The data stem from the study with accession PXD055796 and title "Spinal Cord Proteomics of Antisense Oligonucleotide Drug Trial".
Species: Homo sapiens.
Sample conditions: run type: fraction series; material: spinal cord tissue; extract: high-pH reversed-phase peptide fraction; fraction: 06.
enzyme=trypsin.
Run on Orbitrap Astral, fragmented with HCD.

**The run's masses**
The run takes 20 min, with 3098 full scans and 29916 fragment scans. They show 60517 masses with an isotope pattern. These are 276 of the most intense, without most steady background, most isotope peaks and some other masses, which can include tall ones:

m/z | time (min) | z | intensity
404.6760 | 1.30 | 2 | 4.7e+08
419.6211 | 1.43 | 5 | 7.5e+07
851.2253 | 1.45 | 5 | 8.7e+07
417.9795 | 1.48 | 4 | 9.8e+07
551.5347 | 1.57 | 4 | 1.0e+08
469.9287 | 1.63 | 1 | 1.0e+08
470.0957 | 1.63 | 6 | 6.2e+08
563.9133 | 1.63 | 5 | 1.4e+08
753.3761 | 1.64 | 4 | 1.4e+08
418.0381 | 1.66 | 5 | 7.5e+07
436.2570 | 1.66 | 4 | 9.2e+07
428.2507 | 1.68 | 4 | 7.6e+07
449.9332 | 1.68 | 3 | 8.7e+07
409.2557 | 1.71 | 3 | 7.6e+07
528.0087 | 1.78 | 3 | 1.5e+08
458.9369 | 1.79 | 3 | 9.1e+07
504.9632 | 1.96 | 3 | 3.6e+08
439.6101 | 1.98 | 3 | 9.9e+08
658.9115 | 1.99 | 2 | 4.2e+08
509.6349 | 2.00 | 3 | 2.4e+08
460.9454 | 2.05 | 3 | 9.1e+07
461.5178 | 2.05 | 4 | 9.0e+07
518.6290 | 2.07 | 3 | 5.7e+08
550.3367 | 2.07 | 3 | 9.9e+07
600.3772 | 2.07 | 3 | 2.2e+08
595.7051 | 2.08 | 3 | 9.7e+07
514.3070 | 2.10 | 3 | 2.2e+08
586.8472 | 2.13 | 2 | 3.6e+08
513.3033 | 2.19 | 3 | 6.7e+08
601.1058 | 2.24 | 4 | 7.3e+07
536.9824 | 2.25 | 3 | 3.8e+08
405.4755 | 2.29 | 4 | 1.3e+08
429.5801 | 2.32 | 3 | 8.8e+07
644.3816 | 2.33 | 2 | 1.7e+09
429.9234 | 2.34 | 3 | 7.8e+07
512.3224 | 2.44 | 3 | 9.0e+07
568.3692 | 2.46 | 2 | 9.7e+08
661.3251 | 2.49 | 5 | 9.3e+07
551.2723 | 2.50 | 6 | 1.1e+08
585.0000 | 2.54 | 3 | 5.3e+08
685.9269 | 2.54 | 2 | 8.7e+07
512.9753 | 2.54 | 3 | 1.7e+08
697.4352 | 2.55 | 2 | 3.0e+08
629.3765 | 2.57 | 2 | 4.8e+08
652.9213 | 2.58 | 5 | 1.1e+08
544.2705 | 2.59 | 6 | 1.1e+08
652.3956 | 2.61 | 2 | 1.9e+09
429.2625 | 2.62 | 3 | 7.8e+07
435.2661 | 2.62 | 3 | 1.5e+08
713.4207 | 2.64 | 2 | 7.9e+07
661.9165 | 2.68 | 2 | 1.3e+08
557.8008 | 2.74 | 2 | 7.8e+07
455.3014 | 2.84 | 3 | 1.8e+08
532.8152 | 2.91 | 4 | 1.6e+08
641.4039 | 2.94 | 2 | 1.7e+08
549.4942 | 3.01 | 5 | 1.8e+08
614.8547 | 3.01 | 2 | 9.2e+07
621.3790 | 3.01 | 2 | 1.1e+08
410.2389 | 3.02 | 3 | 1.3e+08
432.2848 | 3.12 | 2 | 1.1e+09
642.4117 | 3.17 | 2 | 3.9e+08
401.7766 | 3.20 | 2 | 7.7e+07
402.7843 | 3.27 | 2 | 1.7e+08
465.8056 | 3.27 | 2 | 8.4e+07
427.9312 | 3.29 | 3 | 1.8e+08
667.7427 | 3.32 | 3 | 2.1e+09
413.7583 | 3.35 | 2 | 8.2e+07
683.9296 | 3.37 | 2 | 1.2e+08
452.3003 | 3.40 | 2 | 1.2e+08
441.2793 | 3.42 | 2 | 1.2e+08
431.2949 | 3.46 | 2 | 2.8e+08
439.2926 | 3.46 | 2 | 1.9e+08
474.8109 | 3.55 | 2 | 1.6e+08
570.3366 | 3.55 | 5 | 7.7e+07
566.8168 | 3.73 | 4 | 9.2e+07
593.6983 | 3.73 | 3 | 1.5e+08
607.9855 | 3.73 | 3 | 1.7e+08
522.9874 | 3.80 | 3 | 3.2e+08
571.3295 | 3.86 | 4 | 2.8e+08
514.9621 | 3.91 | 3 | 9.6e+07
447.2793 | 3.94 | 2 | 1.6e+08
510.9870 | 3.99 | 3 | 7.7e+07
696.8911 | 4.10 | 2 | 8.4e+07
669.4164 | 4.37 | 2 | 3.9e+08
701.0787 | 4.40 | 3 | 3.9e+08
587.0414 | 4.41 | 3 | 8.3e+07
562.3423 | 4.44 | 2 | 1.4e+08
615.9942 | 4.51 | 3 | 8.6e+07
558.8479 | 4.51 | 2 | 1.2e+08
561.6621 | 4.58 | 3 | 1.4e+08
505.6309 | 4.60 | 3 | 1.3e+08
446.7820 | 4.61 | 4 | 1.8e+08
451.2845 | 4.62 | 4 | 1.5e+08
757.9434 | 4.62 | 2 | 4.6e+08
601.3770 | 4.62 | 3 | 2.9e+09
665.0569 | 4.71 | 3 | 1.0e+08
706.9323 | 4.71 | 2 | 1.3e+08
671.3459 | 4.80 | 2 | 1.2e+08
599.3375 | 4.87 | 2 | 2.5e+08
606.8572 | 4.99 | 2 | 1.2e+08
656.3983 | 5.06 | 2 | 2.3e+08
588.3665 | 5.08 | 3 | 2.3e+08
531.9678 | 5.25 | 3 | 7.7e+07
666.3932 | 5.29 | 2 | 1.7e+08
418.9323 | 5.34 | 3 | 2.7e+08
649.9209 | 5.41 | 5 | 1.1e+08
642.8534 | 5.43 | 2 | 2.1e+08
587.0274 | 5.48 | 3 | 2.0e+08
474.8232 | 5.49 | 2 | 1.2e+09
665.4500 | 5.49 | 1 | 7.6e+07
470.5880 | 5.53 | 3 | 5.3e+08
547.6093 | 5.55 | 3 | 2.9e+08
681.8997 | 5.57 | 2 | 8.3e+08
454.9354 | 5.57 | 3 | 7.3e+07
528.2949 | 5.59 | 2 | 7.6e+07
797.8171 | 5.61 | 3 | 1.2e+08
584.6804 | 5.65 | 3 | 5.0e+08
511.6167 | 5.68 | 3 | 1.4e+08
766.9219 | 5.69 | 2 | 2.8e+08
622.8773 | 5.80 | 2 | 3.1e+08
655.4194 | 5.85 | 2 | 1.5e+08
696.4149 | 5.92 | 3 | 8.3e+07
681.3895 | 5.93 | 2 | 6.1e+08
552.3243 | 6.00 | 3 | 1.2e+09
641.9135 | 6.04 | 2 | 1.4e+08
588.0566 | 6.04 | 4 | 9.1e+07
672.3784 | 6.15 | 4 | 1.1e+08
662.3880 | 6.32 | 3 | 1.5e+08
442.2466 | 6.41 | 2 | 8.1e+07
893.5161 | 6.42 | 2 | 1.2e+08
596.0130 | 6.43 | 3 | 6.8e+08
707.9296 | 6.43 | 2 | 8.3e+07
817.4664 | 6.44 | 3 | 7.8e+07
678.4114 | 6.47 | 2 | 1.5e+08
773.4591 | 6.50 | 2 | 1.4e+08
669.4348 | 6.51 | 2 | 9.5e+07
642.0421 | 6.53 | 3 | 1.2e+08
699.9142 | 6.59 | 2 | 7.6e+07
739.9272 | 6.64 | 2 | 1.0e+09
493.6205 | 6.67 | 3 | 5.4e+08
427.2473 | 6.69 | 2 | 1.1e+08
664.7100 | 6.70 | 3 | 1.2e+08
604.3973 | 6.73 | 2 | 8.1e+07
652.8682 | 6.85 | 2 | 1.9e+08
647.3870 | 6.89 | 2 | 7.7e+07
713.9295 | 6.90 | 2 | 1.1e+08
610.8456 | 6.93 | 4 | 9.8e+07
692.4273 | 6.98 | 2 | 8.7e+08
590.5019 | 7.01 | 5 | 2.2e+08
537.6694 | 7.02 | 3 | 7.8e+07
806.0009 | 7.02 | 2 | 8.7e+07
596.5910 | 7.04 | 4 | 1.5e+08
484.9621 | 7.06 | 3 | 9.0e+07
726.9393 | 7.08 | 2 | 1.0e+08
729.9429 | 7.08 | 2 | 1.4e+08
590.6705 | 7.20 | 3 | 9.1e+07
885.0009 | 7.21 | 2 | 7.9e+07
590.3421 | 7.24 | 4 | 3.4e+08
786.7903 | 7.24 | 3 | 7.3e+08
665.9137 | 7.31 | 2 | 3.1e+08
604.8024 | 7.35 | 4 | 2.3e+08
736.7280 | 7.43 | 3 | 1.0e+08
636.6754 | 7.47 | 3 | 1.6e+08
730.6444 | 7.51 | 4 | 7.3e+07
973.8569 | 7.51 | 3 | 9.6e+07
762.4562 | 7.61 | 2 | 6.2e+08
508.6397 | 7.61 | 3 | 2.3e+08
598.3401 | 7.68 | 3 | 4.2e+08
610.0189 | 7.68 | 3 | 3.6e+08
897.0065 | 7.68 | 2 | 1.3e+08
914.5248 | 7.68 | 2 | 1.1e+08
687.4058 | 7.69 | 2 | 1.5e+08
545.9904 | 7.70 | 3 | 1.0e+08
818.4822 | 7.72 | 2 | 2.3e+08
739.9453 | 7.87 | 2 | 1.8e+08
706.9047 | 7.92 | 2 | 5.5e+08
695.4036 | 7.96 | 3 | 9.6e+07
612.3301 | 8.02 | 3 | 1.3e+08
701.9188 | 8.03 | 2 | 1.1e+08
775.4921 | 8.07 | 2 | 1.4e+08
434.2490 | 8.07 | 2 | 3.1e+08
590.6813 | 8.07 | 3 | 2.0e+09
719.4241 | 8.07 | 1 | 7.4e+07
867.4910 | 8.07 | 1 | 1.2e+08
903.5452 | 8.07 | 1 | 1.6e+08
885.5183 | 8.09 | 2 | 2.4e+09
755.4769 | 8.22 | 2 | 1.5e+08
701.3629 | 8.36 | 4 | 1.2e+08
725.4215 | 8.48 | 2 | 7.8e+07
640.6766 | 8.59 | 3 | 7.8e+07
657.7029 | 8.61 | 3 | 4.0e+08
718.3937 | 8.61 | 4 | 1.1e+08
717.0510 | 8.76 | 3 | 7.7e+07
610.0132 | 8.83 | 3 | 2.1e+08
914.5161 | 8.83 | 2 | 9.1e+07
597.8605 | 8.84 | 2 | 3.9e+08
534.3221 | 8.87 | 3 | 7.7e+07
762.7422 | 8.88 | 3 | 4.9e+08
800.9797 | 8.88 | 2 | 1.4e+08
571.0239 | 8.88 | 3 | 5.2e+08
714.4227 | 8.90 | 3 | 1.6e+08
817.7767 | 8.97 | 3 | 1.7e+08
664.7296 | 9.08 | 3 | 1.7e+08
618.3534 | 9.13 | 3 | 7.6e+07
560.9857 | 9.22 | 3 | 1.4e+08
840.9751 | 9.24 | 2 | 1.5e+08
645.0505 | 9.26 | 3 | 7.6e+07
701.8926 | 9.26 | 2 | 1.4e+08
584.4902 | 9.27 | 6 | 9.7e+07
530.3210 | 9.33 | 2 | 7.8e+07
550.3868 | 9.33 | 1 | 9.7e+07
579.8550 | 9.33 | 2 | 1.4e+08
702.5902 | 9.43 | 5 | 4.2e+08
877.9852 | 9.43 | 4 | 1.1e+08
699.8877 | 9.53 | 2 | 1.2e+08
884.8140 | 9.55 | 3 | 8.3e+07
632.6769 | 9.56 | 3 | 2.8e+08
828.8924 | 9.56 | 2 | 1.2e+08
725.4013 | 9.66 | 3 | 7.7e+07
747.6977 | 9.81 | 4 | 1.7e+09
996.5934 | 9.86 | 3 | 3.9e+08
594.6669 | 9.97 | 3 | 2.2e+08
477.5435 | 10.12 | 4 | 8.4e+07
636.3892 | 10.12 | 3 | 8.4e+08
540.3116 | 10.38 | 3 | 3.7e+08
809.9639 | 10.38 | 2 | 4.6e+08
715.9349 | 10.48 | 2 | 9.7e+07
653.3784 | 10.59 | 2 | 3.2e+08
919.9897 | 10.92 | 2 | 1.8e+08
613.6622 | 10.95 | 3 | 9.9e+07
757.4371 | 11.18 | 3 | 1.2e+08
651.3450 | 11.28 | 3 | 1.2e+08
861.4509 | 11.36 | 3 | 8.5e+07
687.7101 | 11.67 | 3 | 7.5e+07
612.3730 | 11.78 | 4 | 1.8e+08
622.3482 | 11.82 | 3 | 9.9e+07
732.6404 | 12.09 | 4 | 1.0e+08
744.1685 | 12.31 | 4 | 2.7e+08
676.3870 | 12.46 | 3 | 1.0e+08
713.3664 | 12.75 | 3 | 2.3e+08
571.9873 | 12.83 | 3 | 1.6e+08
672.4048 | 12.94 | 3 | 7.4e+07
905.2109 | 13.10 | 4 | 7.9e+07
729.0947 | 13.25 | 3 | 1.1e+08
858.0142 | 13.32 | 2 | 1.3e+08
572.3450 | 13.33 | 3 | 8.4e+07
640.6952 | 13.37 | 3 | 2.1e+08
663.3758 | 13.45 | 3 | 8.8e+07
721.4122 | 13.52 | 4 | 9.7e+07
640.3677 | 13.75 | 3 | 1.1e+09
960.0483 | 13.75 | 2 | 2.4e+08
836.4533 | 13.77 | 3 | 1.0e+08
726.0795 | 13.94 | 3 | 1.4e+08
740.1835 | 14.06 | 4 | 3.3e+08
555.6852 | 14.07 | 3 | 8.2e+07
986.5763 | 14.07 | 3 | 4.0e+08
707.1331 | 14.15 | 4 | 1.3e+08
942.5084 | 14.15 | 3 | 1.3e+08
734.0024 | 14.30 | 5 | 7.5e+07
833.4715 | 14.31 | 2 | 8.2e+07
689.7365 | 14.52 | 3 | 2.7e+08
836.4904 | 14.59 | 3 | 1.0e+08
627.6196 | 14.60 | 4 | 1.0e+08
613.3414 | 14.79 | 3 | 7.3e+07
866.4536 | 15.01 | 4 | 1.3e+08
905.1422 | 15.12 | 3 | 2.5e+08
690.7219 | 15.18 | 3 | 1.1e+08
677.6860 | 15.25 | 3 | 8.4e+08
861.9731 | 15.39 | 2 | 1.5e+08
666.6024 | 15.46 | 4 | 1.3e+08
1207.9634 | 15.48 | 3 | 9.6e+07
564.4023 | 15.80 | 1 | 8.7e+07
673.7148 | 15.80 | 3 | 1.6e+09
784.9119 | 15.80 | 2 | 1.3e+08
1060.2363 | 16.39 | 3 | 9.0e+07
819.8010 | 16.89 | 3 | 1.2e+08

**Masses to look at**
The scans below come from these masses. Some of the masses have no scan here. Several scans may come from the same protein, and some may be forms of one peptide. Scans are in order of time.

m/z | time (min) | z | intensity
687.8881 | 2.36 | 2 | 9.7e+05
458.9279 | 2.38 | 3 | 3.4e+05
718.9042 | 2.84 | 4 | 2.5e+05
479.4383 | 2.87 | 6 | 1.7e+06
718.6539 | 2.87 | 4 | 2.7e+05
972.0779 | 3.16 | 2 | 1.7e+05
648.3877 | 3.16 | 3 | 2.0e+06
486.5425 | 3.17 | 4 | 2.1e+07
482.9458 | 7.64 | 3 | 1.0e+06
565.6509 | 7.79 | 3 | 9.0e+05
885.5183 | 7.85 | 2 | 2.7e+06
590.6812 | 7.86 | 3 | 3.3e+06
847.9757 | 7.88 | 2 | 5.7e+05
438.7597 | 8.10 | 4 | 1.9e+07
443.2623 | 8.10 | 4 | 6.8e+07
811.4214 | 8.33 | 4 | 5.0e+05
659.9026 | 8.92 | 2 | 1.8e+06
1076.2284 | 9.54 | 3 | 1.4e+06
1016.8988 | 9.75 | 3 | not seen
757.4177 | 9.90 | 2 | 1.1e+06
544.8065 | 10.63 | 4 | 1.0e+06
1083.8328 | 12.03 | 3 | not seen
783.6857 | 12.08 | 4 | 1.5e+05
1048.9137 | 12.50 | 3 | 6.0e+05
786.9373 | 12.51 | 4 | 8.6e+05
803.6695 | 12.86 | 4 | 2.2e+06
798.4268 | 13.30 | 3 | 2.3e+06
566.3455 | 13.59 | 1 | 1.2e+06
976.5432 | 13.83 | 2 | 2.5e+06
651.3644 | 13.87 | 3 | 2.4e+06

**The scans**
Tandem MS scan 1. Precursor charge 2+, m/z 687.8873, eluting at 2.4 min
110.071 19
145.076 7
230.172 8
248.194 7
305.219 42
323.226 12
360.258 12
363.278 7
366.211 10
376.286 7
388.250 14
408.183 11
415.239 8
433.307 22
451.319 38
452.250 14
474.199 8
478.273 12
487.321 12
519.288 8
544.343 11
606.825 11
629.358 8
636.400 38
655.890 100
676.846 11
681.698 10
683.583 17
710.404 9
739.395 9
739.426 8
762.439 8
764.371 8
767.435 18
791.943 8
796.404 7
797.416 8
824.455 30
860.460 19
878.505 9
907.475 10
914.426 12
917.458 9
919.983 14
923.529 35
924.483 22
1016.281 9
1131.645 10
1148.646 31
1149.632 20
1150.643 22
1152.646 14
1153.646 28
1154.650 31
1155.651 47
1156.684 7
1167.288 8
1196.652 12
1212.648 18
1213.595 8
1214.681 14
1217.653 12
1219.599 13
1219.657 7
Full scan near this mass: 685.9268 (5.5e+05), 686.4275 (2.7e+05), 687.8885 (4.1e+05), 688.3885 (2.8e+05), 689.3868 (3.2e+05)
Best match: (+304.21)-M(+15.99)VGMGQK(+304.21)
Match confidence: confident, 99%
Explained peaks: {"y1": 451.319, "y3": 636.400, "y4": 767.435, "y5": 824.455, "y6": 923.529, "b1": 452.250, "b5": 796.404, "y1-18": 433.307, "b2-64": 487.321, "b3-64": 544.343, "b6-64": 860.460, "precursor-64^2+": 655.890}

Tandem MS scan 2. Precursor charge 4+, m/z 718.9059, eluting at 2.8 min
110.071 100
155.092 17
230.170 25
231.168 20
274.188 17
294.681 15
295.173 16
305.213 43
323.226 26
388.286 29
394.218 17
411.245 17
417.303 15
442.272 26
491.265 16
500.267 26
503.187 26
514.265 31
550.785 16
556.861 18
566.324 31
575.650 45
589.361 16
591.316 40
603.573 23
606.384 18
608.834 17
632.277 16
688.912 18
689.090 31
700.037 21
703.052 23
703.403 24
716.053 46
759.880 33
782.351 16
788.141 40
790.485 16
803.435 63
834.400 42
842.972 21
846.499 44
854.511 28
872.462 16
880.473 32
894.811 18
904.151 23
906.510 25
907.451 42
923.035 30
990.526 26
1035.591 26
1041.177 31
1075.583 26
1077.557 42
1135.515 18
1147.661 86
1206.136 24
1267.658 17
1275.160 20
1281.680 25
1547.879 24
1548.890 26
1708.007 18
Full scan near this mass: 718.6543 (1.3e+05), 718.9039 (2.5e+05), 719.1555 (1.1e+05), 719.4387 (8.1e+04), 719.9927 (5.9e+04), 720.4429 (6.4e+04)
Best match: (+304.21)-HFVDSHHQK(+304.21)PVNAIIEHVR with an M+1 precursor
Match confidence: confident, 99%
Explained peaks: {"y2": 274.188, "y3": 411.245, "y10": 1147.661, "y11^2+": 790.485, "y12": 1708.007, "y12^2+": 854.511, "y13^2+": 923.035, "b1": 442.272, "b2^2+": 295.173, "b4": 803.435, "b6^2+": 514.265, "b9^3+": 575.650, "y3-17": 394.218, "b5-18": 872.462, "imm(H)": 110.071, "cleaved tag": 305.213}

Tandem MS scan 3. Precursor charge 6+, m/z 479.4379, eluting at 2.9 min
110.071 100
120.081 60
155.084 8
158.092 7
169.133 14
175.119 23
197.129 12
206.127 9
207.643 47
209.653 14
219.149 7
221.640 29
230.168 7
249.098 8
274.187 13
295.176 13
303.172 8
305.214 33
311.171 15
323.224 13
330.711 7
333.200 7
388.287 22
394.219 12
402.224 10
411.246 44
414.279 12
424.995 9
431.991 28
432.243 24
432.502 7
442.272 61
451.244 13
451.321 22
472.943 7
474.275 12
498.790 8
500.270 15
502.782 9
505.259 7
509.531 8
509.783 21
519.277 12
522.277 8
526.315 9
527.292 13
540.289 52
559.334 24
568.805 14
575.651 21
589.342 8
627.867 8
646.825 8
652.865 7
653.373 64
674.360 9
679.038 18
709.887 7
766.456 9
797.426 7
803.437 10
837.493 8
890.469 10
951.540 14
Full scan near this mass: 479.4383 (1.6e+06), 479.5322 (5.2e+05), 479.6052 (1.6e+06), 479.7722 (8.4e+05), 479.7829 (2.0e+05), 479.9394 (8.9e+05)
Best match: (+304.21)-HFVDSHHQK(+304.21)PVNAIIEHVR
Match confidence: confident, 99%
Explained peaks: {"y1": 175.119, "y2": 274.187, "y3": 411.246, "y3^2+": 206.127, "y4": 540.289, "y5": 653.373, "y6": 766.456, "y7": 837.493, "y8": 951.540, "b1": 442.272, "b1^2+": 221.640, "b2": 589.342, "b2^2+": 295.176, "b4": 803.437, "b4^2+": 402.224, "b5": 890.469, "b8^2+": 646.825, "b9^3+": 575.651, "b12^3+": 679.038, "y1-17": 158.092, "y3-17": 394.219, "y4-18": 522.277, "b6-18^2+": 505.259, "a1": 414.279, "int(PV-28)": 169.133, "int(PV)": 197.129, "int(PVN)": 311.171, "imm(H)": 110.071, "imm(F)": 120.081, "cleaved tag": 305.214}

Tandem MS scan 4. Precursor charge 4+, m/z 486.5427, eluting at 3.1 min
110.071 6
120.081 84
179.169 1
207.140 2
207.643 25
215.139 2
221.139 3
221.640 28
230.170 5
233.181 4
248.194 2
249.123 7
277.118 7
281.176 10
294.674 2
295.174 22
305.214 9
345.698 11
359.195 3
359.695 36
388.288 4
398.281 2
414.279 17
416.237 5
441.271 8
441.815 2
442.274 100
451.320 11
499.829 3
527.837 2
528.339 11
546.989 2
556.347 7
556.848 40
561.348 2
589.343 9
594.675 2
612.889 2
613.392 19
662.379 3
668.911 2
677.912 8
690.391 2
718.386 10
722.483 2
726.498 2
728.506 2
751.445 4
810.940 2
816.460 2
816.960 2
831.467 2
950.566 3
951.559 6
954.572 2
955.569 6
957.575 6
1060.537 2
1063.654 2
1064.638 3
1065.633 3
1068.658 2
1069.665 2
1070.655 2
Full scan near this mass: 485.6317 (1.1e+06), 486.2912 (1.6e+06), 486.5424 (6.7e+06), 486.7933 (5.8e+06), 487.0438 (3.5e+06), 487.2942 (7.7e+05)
Best match: (+304.21)-HFELGGDK(+304.21)K(+304.21)
Match confidence: confident, 99%
Explained peaks: {"y1": 451.320, "y3^2+": 499.829, "y4^2+": 528.339, "y5^2+": 556.848, "y6^2+": 613.392, "y7^2+": 677.912, "y8^2+": 751.445, "b1": 442.274, "b1^2+": 221.640, "b2": 589.343, "b2^2+": 295.174, "b3": 718.386, "b3^2+": 359.695, "b4": 831.467, "b4^2+": 416.237, "b7": 1060.537, "y7-18^2+": 668.911, "a1": 414.279, "a2": 561.348, "a3": 690.391, "int(FE-28)": 249.123, "int(FE)": 277.118, "int(GGDK(+304.21))": 662.379, "imm(H)": 110.071, "imm(F)": 120.081, "cleaved tag": 305.214}

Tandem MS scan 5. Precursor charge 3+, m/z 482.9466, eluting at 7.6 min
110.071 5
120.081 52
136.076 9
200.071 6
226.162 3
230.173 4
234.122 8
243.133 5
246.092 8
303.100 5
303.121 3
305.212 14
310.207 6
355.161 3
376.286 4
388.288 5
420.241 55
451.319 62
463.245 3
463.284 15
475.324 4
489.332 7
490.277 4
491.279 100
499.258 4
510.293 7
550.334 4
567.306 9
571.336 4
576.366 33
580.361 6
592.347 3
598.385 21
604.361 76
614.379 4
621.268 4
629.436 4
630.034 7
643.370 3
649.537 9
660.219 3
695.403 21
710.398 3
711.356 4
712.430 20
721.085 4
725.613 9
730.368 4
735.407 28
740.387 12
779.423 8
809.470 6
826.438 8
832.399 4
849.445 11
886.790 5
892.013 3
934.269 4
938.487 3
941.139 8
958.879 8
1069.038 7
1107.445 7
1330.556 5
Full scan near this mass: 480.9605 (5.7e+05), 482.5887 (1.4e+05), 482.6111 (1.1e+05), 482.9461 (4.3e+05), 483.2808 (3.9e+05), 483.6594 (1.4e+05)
Best match: (+304.21)-DAIMNFK(+304.21)
Match confidence: confident, 99%
Explained peaks: {"y1": 451.319, "y1^2+": 226.162, "y2": 598.385, "y3": 712.430, "b1": 420.241, "b2": 491.279, "b3": 604.361, "b4": 735.407, "b5": 849.445, "y3-17": 695.403, "y4-17": 826.438, "a2": 463.284, "a3": 576.366, "int(MN)": 246.092, "imm(F)": 120.081, "cleaved tag": 305.212}

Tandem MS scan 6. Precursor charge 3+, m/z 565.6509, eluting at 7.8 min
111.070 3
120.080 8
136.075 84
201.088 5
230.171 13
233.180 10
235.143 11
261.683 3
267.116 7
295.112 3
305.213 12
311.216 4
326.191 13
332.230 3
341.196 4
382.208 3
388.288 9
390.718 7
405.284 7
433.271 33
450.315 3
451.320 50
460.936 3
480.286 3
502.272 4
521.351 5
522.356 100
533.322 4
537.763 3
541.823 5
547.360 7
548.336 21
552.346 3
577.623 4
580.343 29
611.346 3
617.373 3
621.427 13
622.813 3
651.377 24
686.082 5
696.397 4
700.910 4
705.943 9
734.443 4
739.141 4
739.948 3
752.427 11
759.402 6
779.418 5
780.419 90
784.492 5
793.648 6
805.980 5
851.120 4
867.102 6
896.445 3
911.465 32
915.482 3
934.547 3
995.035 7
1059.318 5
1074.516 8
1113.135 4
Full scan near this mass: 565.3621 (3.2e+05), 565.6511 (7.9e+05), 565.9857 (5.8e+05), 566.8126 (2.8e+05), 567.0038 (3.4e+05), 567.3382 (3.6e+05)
Best match: (+304.21)-QFAEMYVAK(+304.21)
Match confidence: confident, 99%
Explained peaks: {"y1": 451.320, "y2": 522.356, "y2^2+": 261.683, "y3": 621.427, "y3^2+": 311.216, "y4": 784.492, "b1": 433.271, "b2": 580.343, "b3": 651.377, "b4": 780.419, "b5": 911.465, "b6": 1074.516, "a1": 405.284, "a2": 552.346, "a4": 752.427, "int(AE)": 201.088, "int(MY-28)": 267.116, "int(MY)": 295.112, "imm(F)": 120.080, "imm(Y)": 136.075, "cleaved tag": 305.213}

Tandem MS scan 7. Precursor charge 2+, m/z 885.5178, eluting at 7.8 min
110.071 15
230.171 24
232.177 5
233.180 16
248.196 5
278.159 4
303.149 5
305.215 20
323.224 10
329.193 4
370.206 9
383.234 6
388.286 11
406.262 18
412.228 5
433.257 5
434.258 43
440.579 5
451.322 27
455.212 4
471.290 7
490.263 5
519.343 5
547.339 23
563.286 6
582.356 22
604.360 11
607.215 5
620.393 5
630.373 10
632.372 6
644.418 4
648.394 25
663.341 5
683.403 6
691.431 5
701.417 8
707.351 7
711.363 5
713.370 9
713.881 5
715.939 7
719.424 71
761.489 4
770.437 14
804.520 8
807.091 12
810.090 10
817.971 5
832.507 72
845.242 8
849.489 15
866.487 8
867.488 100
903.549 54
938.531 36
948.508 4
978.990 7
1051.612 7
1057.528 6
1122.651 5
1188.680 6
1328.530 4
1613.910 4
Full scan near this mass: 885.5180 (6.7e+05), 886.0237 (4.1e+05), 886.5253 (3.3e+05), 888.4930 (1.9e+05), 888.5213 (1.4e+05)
Best match: (+304.21)-EITALAPSTMK(+304.21)
Match confidence: confident, 99%
Explained peaks: {"y1": 451.322, "y2": 582.356, "y3": 683.403, "y4": 770.437, "y5": 867.488, "y6": 938.531, "y7": 1051.612, "y8": 1122.651, "b1": 434.258, "b2": 547.339, "b3": 648.394, "b4": 719.424, "b5": 832.507, "b6": 903.549, "b9": 1188.680, "y5-18": 849.489, "b3-18": 630.373, "b4-18": 701.417, "a1": 406.262, "a2": 519.343, "a3": 620.393, "a4": 691.431, "cleaved tag": 305.215}

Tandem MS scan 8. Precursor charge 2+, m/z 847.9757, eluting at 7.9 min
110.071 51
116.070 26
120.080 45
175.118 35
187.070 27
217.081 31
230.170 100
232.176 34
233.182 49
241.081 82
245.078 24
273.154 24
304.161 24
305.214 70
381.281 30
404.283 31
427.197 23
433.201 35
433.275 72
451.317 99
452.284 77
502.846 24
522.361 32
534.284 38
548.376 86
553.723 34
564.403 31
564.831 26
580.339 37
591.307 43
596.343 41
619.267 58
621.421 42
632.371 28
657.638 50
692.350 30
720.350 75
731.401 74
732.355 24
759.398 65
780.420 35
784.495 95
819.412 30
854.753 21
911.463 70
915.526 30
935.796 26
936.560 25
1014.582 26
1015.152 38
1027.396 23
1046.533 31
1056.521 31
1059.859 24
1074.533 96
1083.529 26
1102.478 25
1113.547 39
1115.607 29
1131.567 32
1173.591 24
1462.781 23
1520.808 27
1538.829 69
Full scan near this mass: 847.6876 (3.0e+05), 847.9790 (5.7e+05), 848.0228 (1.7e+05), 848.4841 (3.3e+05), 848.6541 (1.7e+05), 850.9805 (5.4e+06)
Same neutral mass as scan 6, at another charge and at about the same time. Recurring here: scan 6's b2, b4, b5, b6, y1, y2, y3 and y4.
Best match: (+304.21)-QFAEMYVAK(+304.21)
Match confidence: confident, 99%
Explained peaks: {"y1": 451.317, "y2": 522.361, "y3": 621.421, "y4": 784.495, "y5": 915.526, "y7": 1115.607, "b1": 433.275, "b2": 580.339, "b4": 780.420, "b5": 911.463, "b6": 1074.533, "b7": 1173.591, "b6-18": 1056.521, "a6": 1046.533, "imm(F)": 120.080, "cleaved tag": 305.214}

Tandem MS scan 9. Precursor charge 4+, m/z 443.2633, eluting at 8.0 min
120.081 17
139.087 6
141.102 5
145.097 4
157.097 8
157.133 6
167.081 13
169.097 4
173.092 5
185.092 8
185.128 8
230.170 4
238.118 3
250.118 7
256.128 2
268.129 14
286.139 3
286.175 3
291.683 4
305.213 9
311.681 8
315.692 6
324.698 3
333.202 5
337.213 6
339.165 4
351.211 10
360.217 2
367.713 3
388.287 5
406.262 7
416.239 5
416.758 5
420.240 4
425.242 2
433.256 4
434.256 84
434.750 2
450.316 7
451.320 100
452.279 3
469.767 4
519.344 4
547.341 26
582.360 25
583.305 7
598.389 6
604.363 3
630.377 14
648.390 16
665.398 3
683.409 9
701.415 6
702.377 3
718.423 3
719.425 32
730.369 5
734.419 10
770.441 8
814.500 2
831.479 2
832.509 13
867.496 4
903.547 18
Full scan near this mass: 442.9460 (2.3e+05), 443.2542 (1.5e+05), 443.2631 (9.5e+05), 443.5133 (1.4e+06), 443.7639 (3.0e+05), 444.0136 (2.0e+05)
The same neutral mass as scan 7, at another charge and at about the same time. Shared peaks include that scan's b4, b5, b6, y1, y2, y3, y4 and y5.
Best match: (+304.21)-EITALAPSTMK(+304.21)
Match confidence: confident, 99%
Explained peaks: {"y1": 451.320, "y2": 582.360, "y2^2+": 291.683, "y3": 683.409, "y4": 770.441, "y5": 867.496, "y6^2+": 469.767, "b1": 434.256, "b2": 547.341, "b3": 648.390, "b4": 719.425, "b5": 832.509, "b6": 903.547, "y3-18": 665.398, "y3-18^2+": 333.202, "y5-18^2+": 425.242, "b3-18": 630.377, "b4-18": 701.415, "b5-18": 814.500, "a1": 406.262, "a2": 519.344, "int(AP-28)": 141.102, "int(TA-28)": 145.097, "int(PS-28)": 157.097, "int(AL-28)": 157.133, "int(PS-18)": 167.081, "int(AP)": 169.097, "int(TA)": 173.092, "int(PS)": 185.092, "int(AL)": 185.128, "int(APS-18)": 238.118, "int(APS)": 256.128, "int(PST-18)": 268.129, "int(PST)": 286.139, "int(ITA)": 286.175, "cleaved tag": 305.213}

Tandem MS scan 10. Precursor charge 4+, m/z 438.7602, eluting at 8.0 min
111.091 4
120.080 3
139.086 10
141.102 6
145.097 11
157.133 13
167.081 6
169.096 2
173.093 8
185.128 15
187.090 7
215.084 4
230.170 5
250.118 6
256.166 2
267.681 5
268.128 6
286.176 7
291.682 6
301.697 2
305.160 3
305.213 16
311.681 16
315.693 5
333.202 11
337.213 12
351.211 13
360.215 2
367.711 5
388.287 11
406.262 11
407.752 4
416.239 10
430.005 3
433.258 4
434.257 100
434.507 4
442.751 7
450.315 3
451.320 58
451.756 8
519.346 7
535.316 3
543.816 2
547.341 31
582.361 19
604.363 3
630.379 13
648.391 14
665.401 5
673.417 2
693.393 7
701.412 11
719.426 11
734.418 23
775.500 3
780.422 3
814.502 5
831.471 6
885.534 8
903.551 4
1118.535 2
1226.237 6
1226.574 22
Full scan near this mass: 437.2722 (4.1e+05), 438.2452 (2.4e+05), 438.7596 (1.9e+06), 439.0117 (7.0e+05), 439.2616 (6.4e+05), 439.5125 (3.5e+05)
Relative to scan 7, this peptide measures about 18.01 Da lighter. The peaks in common include scan 7's b1, b2, b3, b4, b6, y1 and y2. Moved by the same mass: that scan's y3 to 665.401.
Best match: (+304.21)-EITALAPST(-18.01)MK(+304.21)
Match confidence: probable, 85%
Explained peaks: {"y1": 451.320, "y2": 582.361, "y2^2+": 291.682, "y3": 665.401, "y3^2+": 333.202, "b1": 434.257, "b2": 547.341, "b3": 648.391, "b4": 719.426, "b6": 903.551, "y4-18": 734.418, "y4-18^2+": 367.711, "y5-18": 831.471, "y5-18^2+": 416.239, "y6-18^2+": 451.756, "y8-18^2+": 543.816, "b3-18": 630.379, "b4-18": 701.412, "b5-18": 814.502, "b6-18": 885.534, "a1": 406.262, "a2": 519.346, "precursor-17^4+": 434.507, "int(AP-28)": 141.102, "int(TA-28)": 145.097, "int(AL-28)": 157.133, "int(AP)": 169.096, "int(TA)": 173.093, "int(AL)": 185.128, "int(T(-18.01)M-28)": 187.090, "int(T(-18.01)M)": 215.084, "int(PST(-18.01)-18)": 250.118, "int(ALA)": 256.166, "int(PST(-18.01))": 268.128, "int(ITA)": 286.176, "cleaved tag": 305.213}

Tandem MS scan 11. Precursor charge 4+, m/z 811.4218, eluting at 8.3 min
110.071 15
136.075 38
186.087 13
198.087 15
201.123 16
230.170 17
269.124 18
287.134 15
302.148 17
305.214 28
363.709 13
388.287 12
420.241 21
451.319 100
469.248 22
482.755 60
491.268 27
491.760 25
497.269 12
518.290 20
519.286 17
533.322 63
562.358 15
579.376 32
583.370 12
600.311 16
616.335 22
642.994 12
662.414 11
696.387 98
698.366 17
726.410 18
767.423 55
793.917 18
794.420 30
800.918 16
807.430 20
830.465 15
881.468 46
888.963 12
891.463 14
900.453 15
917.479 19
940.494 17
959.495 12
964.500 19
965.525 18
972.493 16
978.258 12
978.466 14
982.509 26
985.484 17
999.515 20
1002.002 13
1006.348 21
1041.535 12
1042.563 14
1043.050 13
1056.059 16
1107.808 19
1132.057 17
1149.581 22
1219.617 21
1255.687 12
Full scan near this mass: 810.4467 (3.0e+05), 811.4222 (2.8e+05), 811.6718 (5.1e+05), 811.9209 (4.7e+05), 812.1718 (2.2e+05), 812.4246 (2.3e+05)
Best match: (+304.21)-DLYANTVLSGGTTM(+15.99)YPGIADRM(+15.99)QK(+304.21)
Match confidence: probable, 85%
Explained peaks: {"y1": 451.319, "y2": 579.376, "y3": 726.410, "y3^2+": 363.709, "b1": 420.241, "b2": 533.322, "b3": 696.387, "b4": 767.423, "b5": 881.468, "b6": 982.509, "y3-64": 662.414, "y15-18^2+": 972.493, "b6-18": 964.500, "int(ANT-18)": 269.124, "int(ANT)": 287.134, "imm(Y)": 136.075, "cleaved tag": 305.214}

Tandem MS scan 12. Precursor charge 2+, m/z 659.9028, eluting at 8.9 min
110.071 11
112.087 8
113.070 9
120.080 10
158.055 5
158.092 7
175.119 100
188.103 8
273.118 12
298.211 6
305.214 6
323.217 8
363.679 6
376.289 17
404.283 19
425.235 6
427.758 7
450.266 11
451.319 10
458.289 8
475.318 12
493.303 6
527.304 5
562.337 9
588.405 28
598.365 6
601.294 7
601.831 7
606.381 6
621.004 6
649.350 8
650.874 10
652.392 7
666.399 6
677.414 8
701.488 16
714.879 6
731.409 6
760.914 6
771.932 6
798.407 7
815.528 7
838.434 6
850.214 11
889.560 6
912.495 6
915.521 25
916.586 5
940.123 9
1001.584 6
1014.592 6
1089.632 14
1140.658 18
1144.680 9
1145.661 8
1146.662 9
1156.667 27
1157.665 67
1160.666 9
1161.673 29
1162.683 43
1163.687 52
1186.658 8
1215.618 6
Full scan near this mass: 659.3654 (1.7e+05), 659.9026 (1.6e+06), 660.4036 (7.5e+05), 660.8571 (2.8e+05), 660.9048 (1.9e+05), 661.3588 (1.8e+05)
Best match: (+304.21)-VALLNTLDR
Match confidence: confident, 99%
Explained peaks: {"y1": 175.119, "y6": 731.409, "y8": 915.521, "b1": 404.283, "b2": 475.318, "b3": 588.405, "b4": 701.488, "b5": 815.528, "b6": 916.586, "b8": 1144.680, "y1-17": 158.092, "y2-17": 273.118, "y5-17": 601.294, "a1": 376.289, "int(ALL)": 298.211, "imm(R-17)": 112.087, "cleaved tag": 305.214}

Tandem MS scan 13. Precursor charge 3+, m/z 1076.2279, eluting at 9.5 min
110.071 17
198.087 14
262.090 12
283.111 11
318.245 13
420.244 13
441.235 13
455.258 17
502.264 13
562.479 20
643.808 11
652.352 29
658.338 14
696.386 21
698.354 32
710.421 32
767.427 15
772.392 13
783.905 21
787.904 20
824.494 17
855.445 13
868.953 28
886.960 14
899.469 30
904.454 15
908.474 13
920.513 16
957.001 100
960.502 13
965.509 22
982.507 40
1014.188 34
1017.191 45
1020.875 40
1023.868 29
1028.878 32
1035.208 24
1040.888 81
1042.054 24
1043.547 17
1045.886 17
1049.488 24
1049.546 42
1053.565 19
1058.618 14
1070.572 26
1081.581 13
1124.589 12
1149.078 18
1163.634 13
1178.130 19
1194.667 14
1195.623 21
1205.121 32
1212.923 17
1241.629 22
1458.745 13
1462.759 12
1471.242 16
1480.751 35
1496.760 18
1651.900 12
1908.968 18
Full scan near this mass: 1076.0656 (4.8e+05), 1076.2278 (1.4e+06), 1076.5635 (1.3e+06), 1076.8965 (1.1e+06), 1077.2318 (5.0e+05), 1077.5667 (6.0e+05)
Against scan 11, the neutral mass is about 16.00 Da lighter. Shared peaks include that scan's b1, b3, b4 and b6. Shifted by that mass: that scan's y3 to 710.421.
Best match: (+304.21)-DLYANTVLSGGTTM(+15.99)YPGIADRMQK(+304.21)
Match confidence: likely, 75%
Other candidates: (+304.21)-DLYANTVLSGGTTMYPGIADRM(+15.99)QK(+304.21) (unlikely, 15%)
The site of the modification is ambiguous.
Explained peaks under the best match: {"y3": 710.421, "b1": 420.244, "b3": 696.386, "b4": 767.427, "b6": 982.507, "b7": 1081.581, "b8": 1194.667}

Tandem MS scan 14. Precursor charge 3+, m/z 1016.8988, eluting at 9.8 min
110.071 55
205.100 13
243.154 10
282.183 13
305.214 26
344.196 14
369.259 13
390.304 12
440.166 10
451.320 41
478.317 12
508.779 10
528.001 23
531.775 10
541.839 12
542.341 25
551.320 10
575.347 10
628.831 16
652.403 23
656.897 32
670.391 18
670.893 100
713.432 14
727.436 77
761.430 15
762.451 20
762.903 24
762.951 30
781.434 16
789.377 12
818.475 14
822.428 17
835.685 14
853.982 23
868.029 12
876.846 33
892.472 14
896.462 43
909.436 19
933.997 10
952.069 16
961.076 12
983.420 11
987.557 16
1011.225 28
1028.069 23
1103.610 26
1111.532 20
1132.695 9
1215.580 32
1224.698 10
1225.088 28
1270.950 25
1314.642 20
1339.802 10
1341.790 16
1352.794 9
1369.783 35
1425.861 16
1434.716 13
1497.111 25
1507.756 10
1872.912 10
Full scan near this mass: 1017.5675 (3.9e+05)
Best match: (+304.21)-K(+304.21)FAQEQIAPLVSTMDENSK(+304.21)
Match confidence: confident, 99%
Explained peaks: {"y1": 451.320, "y3": 652.403, "y4": 781.434, "y5": 896.462, "y8": 1215.580, "y9": 1314.642, "y11^2+": 762.903, "b1^2+": 369.259, "b3^2+": 478.317, "b4^2+": 542.341, "b6^2+": 670.893, "b7^2+": 727.436, "b8^2+": 762.951, "b10^2+": 868.029, "b12^2+": 961.076, "y7-17": 1111.532, "y11-17": 1507.756, "b12-18^2+": 952.069, "precursor-17^3+": 1011.225, "int(IAP)": 282.183, "cleaved tag": 305.214}

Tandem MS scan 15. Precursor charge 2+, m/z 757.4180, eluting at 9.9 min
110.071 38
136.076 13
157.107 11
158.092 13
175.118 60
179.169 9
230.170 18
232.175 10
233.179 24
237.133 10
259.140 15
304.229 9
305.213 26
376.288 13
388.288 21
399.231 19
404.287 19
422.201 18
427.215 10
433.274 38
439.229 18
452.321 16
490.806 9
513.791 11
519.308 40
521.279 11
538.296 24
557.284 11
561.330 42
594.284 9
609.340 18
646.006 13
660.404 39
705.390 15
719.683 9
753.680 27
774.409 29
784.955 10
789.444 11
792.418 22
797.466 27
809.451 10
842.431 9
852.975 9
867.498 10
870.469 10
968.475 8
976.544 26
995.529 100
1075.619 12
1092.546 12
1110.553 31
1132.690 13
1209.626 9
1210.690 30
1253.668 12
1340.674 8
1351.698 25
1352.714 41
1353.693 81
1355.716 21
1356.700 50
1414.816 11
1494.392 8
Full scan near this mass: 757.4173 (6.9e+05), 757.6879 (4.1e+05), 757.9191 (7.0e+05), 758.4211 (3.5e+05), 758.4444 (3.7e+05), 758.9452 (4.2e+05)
Best match: (+304.21)-VDWSIAVYTR
Match confidence: confident, 99%
Explained peaks: {"y1": 175.118, "y3": 439.229, "y4": 538.296, "y5": 609.340, "y7": 809.451, "y8": 995.529, "y9": 1110.553, "b1": 404.287, "b2": 519.308, "b3": 705.390, "b4": 792.418, "b6": 976.544, "b7": 1075.619, "y1-18": 157.107, "y1-17": 158.092, "y2-17": 259.140, "y3-17": 422.201, "y4-17": 521.279, "y9-18": 1092.546, "b4-18": 774.409, "a1": 376.288, "imm(Y)": 136.076, "cleaved tag": 305.213}

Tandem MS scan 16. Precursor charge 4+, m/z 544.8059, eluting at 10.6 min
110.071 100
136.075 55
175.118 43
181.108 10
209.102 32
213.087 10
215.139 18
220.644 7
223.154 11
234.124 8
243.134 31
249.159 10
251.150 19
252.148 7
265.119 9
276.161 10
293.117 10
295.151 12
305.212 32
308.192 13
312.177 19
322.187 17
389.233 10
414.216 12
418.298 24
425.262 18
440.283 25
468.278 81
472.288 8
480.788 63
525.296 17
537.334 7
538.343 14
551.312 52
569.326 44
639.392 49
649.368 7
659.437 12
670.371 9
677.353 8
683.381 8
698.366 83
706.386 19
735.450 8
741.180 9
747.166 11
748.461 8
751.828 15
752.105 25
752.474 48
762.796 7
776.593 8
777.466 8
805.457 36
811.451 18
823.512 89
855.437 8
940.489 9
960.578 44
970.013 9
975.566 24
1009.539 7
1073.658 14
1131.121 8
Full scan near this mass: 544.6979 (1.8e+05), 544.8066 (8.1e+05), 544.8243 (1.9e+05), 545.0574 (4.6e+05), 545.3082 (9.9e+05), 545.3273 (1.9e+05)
Best match: (+304.21)-YTELEYIHALTLLHR
Match confidence: confident, 99%
Explained peaks: {"y1": 175.118, "y2": 312.177, "y3": 425.262, "y4": 538.343, "y5": 639.392, "y6": 752.474, "y7": 823.512, "y8": 960.578, "y8^2+": 480.788, "y9": 1073.658, "y9^2+": 537.334, "y11^2+": 683.381, "b1": 468.278, "b2": 569.326, "b3": 698.366, "b4": 811.451, "b5": 940.489, "b8^2+": 677.353, "y2-17": 295.151, "y6-17": 735.450, "b2-18": 551.312, "a1": 440.283, "a3": 670.371, "int(HA-28)": 181.108, "int(HA)": 209.102, "int(LT)": 215.139, "int(IH-28)": 223.154, "int(EL)": 243.134, "int(IH)": 251.150, "int(IHA)": 322.187, "int(YIH)": 414.216, "imm(H)": 110.071, "imm(Y)": 136.075, "cleaved tag": 305.212}

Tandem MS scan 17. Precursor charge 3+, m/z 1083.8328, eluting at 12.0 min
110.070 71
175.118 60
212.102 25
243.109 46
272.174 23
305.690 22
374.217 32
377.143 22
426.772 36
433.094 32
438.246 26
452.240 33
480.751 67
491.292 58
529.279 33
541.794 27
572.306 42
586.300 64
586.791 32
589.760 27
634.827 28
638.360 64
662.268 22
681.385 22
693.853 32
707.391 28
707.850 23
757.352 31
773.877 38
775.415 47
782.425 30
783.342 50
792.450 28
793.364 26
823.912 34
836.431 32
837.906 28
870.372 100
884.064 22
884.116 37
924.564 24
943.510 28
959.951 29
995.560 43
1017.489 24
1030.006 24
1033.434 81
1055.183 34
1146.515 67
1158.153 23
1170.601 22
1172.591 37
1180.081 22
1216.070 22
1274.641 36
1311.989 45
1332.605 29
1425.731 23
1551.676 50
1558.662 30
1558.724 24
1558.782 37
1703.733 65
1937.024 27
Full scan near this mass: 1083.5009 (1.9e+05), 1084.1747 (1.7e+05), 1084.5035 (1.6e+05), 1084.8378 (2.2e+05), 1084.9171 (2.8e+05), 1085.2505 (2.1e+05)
Best match: (+304.21)-WFHQGPNPYN(+0.98)GAQDWIYSGSYWDR
Match confidence: probable, 85%
Explained peaks: {"y1": 175.118, "y6": 783.342, "y7": 870.372, "y8": 1033.434, "y9": 1146.515, "y10": 1332.605, "y14": 1703.733, "b1": 491.292, "b2": 638.360, "b3": 775.415, "b4^2+": 452.240, "b5^2+": 480.751, "b6^2+": 529.279, "b7^2+": 586.300, "b8^2+": 634.827, "b10^2+": 773.877, "b12^2+": 837.906, "y12-17": 1558.662, "b9-17^2+": 707.850, "b11-18^2+": 793.364, "int(PN)": 212.102, "imm(H)": 110.070}

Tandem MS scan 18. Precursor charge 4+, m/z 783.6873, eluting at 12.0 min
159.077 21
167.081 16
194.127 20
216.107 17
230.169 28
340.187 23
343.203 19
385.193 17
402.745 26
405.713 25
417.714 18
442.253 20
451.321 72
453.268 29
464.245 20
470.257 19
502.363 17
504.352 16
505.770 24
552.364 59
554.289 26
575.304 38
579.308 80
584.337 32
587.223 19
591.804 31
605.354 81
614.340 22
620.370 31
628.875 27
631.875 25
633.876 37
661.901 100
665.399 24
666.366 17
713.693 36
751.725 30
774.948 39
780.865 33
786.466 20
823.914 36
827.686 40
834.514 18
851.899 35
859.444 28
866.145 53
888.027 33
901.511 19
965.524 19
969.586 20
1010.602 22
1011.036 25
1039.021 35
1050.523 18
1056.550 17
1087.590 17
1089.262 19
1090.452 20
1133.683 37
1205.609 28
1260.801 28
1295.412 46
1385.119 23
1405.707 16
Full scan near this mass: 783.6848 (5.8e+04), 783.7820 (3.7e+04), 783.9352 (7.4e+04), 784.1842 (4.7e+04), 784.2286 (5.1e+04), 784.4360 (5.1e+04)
Best match: (+304.21)-GQTEGK(+304.21)IPELLASGMVDNMTK(+304.21)
Match confidence: probable, 90%
Explained peaks: {"y1": 451.321, "y2": 552.364, "b6^2+": 605.354, "b7^2+": 661.901, "b9^2+": 774.948, "b11^2+": 888.027, "y3-18": 665.399, "y8-17^2+": 591.804, "int(IPE)": 340.187, "int(IPEL)": 453.268}

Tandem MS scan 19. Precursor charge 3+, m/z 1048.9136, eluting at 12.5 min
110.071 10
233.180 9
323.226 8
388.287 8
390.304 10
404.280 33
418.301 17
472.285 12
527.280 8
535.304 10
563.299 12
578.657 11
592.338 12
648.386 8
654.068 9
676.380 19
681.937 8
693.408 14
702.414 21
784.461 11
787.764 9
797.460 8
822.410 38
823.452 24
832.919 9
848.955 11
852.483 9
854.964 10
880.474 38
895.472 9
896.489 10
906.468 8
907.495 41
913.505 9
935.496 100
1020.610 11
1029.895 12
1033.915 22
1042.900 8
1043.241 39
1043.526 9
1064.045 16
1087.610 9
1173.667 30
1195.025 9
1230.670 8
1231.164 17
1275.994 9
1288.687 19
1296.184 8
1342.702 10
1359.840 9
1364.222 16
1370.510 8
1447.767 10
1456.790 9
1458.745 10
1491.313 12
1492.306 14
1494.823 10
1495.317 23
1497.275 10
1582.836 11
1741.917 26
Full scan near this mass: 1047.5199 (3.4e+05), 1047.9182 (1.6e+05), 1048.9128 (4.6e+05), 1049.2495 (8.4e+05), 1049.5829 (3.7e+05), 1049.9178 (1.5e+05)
Best match: (+304.21)-LHEWTK(+304.21)PENLDFIEVNVSLPR
Match confidence: confident, 99%
Explained peaks: {"y4": 472.285, "y7": 784.461, "y8": 913.505, "y10": 1173.667, "y11": 1288.687, "y15": 1741.917, "y16^2+": 1087.610, "y18^2+": 1231.164, "y20^2+": 1364.222, "b1": 418.301, "b6^2+": 702.414, "b15^2+": 1230.670, "y8-17": 896.489, "b4-18": 852.483, "b6-18^2+": 693.408, "a1": 390.304, "precursor-18^3+": 1042.900, "precursor-17^3+": 1043.241, "imm(H)": 110.071}

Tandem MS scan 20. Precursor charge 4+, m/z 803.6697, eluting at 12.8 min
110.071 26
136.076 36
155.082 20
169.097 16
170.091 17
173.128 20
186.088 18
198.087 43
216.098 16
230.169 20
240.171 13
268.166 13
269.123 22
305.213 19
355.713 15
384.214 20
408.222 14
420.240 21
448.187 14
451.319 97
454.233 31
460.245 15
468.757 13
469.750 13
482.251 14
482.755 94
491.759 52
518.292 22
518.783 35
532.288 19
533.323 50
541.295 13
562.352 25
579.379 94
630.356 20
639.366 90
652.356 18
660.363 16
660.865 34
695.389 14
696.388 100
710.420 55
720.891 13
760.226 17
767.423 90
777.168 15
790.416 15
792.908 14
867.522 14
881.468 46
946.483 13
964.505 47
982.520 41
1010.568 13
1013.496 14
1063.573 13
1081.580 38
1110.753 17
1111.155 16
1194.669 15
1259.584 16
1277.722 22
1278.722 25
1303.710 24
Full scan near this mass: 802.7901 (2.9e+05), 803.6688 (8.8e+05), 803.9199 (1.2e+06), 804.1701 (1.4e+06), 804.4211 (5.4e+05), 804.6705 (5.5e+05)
Relative to scan 11, this peptide measures about 31.01 Da lighter. Recurring here: scan 11's b1, b2, b3, b4, b5, b6, y1 and y2.
Best match: (+304.21)-DLYANTVLSGGTTMYPGIADR(+0.98)MQK(+304.21)
Match confidence: possible, 50%
Other candidates: (+304.21)-DLYANTVLSGGTTMYPGIDAR(+0.98)MQK(+304.21) (unlikely, 5%)
These differ by one swap of neighbours.
Explained peaks under the best match: {"y1": 451.319, "y2": 579.379, "y3": 710.420, "y3^2+": 355.713, "y9^2+": 660.865, "b1": 420.240, "b2": 533.323, "b3": 696.388, "b4": 767.423, "b5": 881.468, "b6": 982.520, "b7": 1081.580, "b8": 1194.669, "y2-17": 562.352, "y9-17": 1303.710, "y9-17^2+": 652.356, "b6-18": 964.505, "b7-18": 1063.573, "int(PG)": 155.082, "int(AN)": 186.088, "int(NT-18)": 198.087, "int(NT)": 216.098, "int(PGI)": 268.166, "imm(Y)": 136.076, "cleaved tag": 305.213}

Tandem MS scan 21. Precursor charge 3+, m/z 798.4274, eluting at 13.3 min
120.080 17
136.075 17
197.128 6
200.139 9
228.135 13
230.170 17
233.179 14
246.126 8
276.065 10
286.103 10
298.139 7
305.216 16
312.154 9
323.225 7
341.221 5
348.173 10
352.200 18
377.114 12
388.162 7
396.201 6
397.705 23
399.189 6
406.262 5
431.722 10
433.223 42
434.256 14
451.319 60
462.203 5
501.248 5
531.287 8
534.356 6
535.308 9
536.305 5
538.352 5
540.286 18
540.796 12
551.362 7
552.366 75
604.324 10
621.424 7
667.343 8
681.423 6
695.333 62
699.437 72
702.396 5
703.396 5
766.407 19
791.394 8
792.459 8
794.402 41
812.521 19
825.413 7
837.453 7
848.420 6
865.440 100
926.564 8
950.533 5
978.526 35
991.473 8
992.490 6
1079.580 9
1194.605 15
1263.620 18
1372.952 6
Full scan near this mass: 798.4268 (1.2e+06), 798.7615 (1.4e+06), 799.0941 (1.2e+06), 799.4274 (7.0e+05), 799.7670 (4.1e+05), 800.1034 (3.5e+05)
Best match: (+304.21)-ETC(+57.02)VALTDC(+57.02)LNLFTK(+304.21)
Match confidence: confident, 99%
Explained peaks: {"y1": 451.319, "y2": 552.366, "y3": 699.437, "y4": 812.521, "y5": 926.564, "b1": 434.256, "b2": 535.308, "b3": 695.333, "b4": 794.402, "b5": 865.440, "b6": 978.526, "b7": 1079.580, "b8": 1194.605, "y2-18": 534.356, "y3-18": 681.423, "y3-18^2+": 341.221, "a1": 406.262, "a3": 667.343, "a4": 766.407, "a6": 950.533, "int(LN-28)": 200.139, "int(LN)": 228.135, "int(DC(+57.02))": 276.065, "int(TDC(+57.02))": 377.114, "int(C(+57.02)LN)": 388.162, "int(C(+57.02)LNL)": 501.248, "imm(F)": 120.080, "cleaved tag": 305.216}

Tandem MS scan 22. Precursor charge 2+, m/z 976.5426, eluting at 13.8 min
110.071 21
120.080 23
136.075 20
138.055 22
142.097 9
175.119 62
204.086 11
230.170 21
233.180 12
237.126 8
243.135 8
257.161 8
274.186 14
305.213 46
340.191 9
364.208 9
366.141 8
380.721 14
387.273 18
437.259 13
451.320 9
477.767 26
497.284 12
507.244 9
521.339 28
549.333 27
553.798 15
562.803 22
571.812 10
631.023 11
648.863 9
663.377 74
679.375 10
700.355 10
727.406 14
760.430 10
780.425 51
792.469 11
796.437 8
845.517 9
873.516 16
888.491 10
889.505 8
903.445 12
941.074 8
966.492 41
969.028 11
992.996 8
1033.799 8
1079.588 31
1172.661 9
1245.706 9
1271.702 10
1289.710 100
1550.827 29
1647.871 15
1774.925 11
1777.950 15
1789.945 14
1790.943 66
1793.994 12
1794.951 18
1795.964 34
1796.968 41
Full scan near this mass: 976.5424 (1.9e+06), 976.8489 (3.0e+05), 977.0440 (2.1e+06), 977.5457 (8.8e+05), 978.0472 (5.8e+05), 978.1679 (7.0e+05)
Best match: (+304.21)-PFNPLLGETYELVR
Match confidence: confident, 99%
Explained peaks: {"y1": 175.119, "y2": 274.186, "y3": 387.273, "y5": 679.375, "y6": 780.425, "y8": 966.492, "y11": 1289.710, "y13": 1550.827, "b2": 549.333, "b3": 663.377, "b4": 760.430, "b5": 873.516, "b8": 1172.661, "b13": 1777.950, "y2-17": 257.161, "y11-18": 1271.702, "a2": 521.339, "a5": 845.517, "int(EL)": 243.135, "int(TYEL)": 507.244, "imm(F)": 120.080, "imm(Y)": 136.075, "cleaved tag": 305.213}

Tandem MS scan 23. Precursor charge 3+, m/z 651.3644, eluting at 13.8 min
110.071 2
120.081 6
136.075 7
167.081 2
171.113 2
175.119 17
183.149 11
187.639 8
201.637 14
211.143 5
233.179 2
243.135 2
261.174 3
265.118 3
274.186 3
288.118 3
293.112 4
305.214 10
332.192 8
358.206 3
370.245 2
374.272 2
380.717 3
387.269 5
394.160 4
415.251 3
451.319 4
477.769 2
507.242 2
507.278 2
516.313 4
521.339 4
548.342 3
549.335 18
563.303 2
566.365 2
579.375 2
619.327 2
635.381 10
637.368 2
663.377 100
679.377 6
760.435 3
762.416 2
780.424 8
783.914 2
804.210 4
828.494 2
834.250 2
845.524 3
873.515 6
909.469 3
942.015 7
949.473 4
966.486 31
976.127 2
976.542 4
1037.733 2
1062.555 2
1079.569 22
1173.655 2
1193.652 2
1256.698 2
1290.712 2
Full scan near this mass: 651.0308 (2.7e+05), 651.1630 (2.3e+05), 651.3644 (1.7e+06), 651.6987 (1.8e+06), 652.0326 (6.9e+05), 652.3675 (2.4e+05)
The same neutral mass as scan 22, at another charge and at about the same time. Recurring here: that scan's b4, b5, y1, y2, y3, y5, y6 and y8.
Best match: (+304.21)-PFNPLLGETYELVR
Match confidence: confident, 99%
Explained peaks: {"y1": 175.119, "y2": 274.186, "y3": 387.269, "y4": 516.313, "y5": 679.377, "y6": 780.424, "y7": 909.469, "y8": 966.486, "y9": 1079.569, "b2": 549.335, "b3": 663.377, "b4": 760.435, "b5": 873.515, "y3-17": 370.245, "y6-18": 762.416, "a1": 374.272, "a2": 521.339, "a3": 635.381, "a5": 845.524, "precursor^2+": 976.542, "int(LG)": 171.113, "int(PL-28)": 183.149, "int(PL)": 211.143, "int(EL)": 243.135, "int(TY)": 265.118, "int(GET)": 288.118, "int(YE)": 293.112, "int(ETY)": 394.160, "int(TYEL)": 507.242, "imm(F)": 120.081, "imm(Y)": 136.075, "cleaved tag": 305.214}

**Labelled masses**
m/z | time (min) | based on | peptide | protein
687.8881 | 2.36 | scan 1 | (+304.21)-M(+15.99)VGMGQK(+304.21) | ACTG1 (or a close relative)
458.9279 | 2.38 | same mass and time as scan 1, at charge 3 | (+304.21)-M(+15.99)VGMGQK(+304.21) | ACTG1 (or a close relative)
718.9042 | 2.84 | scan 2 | (+304.21)-HFVDSHHQK(+304.21)PVNAIIEHVR with an M+1 precursor | SND1
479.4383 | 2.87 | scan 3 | (+304.21)-HFVDSHHQK(+304.21)PVNAIIEHVR | SND1
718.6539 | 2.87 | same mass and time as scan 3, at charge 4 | (+304.21)-HFVDSHHQK(+304.21)PVNAIIEHVR | SND1
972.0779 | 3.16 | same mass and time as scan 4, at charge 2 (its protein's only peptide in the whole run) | (+304.21)-HFELGGDK(+304.21)K(+304.21) | RPL36A (or a close relative) (rests on one peptide)
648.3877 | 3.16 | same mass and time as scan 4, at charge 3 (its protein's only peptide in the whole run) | (+304.21)-HFELGGDK(+304.21)K(+304.21) | RPL36A (or a close relative) (rests on one peptide)
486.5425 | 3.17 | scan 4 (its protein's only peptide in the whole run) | (+304.21)-HFELGGDK(+304.21)K(+304.21) | RPL36A (or a close relative) (rests on one peptide)
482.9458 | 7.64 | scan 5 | (+304.21)-DAIMNFK(+304.21) | EEF2
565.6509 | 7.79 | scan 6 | (+304.21)-QFAEMYVAK(+304.21) | EEF2
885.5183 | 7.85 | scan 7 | (+304.21)-EITALAPSTMK(+304.21) | ACTG1 (or a close relative)
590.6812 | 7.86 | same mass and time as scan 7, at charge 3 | (+304.21)-EITALAPSTMK(+304.21) | ACTG1 (or a close relative)
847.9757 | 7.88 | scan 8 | (+304.21)-QFAEMYVAK(+304.21) | EEF2
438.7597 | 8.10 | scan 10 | (+304.21)-EITALAPST(-18.01)MK(+304.21) | ACTG1 (or a close relative)
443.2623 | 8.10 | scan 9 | (+304.21)-EITALAPSTMK(+304.21) | ACTG1 (or a close relative)
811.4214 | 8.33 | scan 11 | (+304.21)-DLYANTVLSGGTTM(+15.99)YPGIADRM(+15.99)QK(+304.21) | ACTG1 (or a close relative)
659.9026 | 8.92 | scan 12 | (+304.21)-VALLNTLDR | PTPA
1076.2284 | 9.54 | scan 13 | (+304.21)-DLYANTVLSGGTTM(+15.99)YPGIADRMQK(+304.21) (site uncertain) | ACTG1 (or a close relative)
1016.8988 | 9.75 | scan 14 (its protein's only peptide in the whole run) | (+304.21)-K(+304.21)FAQEQIAPLVSTMDENSK(+304.21) | ACADSB (rests on one peptide)
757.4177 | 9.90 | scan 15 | (+304.21)-VDWSIAVYTR | SND1
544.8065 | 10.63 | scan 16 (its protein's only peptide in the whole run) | (+304.21)-YTELEYIHALTLLHR | EXOC4 (rests on one peptide)
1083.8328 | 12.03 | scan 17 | (+304.21)-WFHQGPNPYN(+0.98)GAQDWIYSGSYWDR | OSBPL1A
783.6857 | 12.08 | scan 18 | (+304.21)-GQTEGK(+304.21)IPELLASGMVDNMTK(+304.21) | SERPINB1
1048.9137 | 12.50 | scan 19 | (+304.21)-LHEWTK(+304.21)PENLDFIEVNVSLPR | SERPINB1
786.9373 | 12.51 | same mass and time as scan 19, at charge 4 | (+304.21)-LHEWTK(+304.21)PENLDFIEVNVSLPR | SERPINB1
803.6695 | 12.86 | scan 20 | (+304.21)-DLYANTVLSGGTTMYPGIADR(+0.98)MQK(+304.21) (uncertain) | ACTG1 (or a close relative), if the peptide is right
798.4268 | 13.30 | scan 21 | (+304.21)-ETC(+57.02)VALTDC(+57.02)LNLFTK(+304.21) | OSBPL1A
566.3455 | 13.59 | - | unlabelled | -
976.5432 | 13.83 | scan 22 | (+304.21)-PFNPLLGETYELVR | OSBPL1A
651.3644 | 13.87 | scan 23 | (+304.21)-PFNPLLGETYELVR | OSBPL1A

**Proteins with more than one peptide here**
- Scans 1, 7, 9, 10, 11 and 13: 3 peptides of Actin, cytoplasmic 2 (ACTG1, P63261). These scans cover residues 44-50 and 292-326 of its 375 residues. Each could also come from a close relative. Scan 20 may belong here too.
- Scans 2, 3 and 15: 2 peptides of Staphylococcal nuclease domain-containing protein 1 (SND1, Q7KZF4). These scans cover residues 185-203 and 297-306 of its 910 residues.
- Scans 5, 6 and 8: 2 peptides of Elongation factor 2 (EEF2, P13639). These scans cover residues 227-235 and 302-308 of its 858 residues.
- Scans 17, 21, 22 and 23: 3 peptides of Oxysterol-binding protein-related protein 1 (OSBPL1A, Q9BXW6). These scans cover residues 410-424, 624-637 and 918-941 of its 950 residues.
- Scans 18 and 19: 2 peptides of Leukocyte elastase inhibitor (SERPINB1, P30740). These scans cover residues 138-158 and 255-275 of its 379 residues.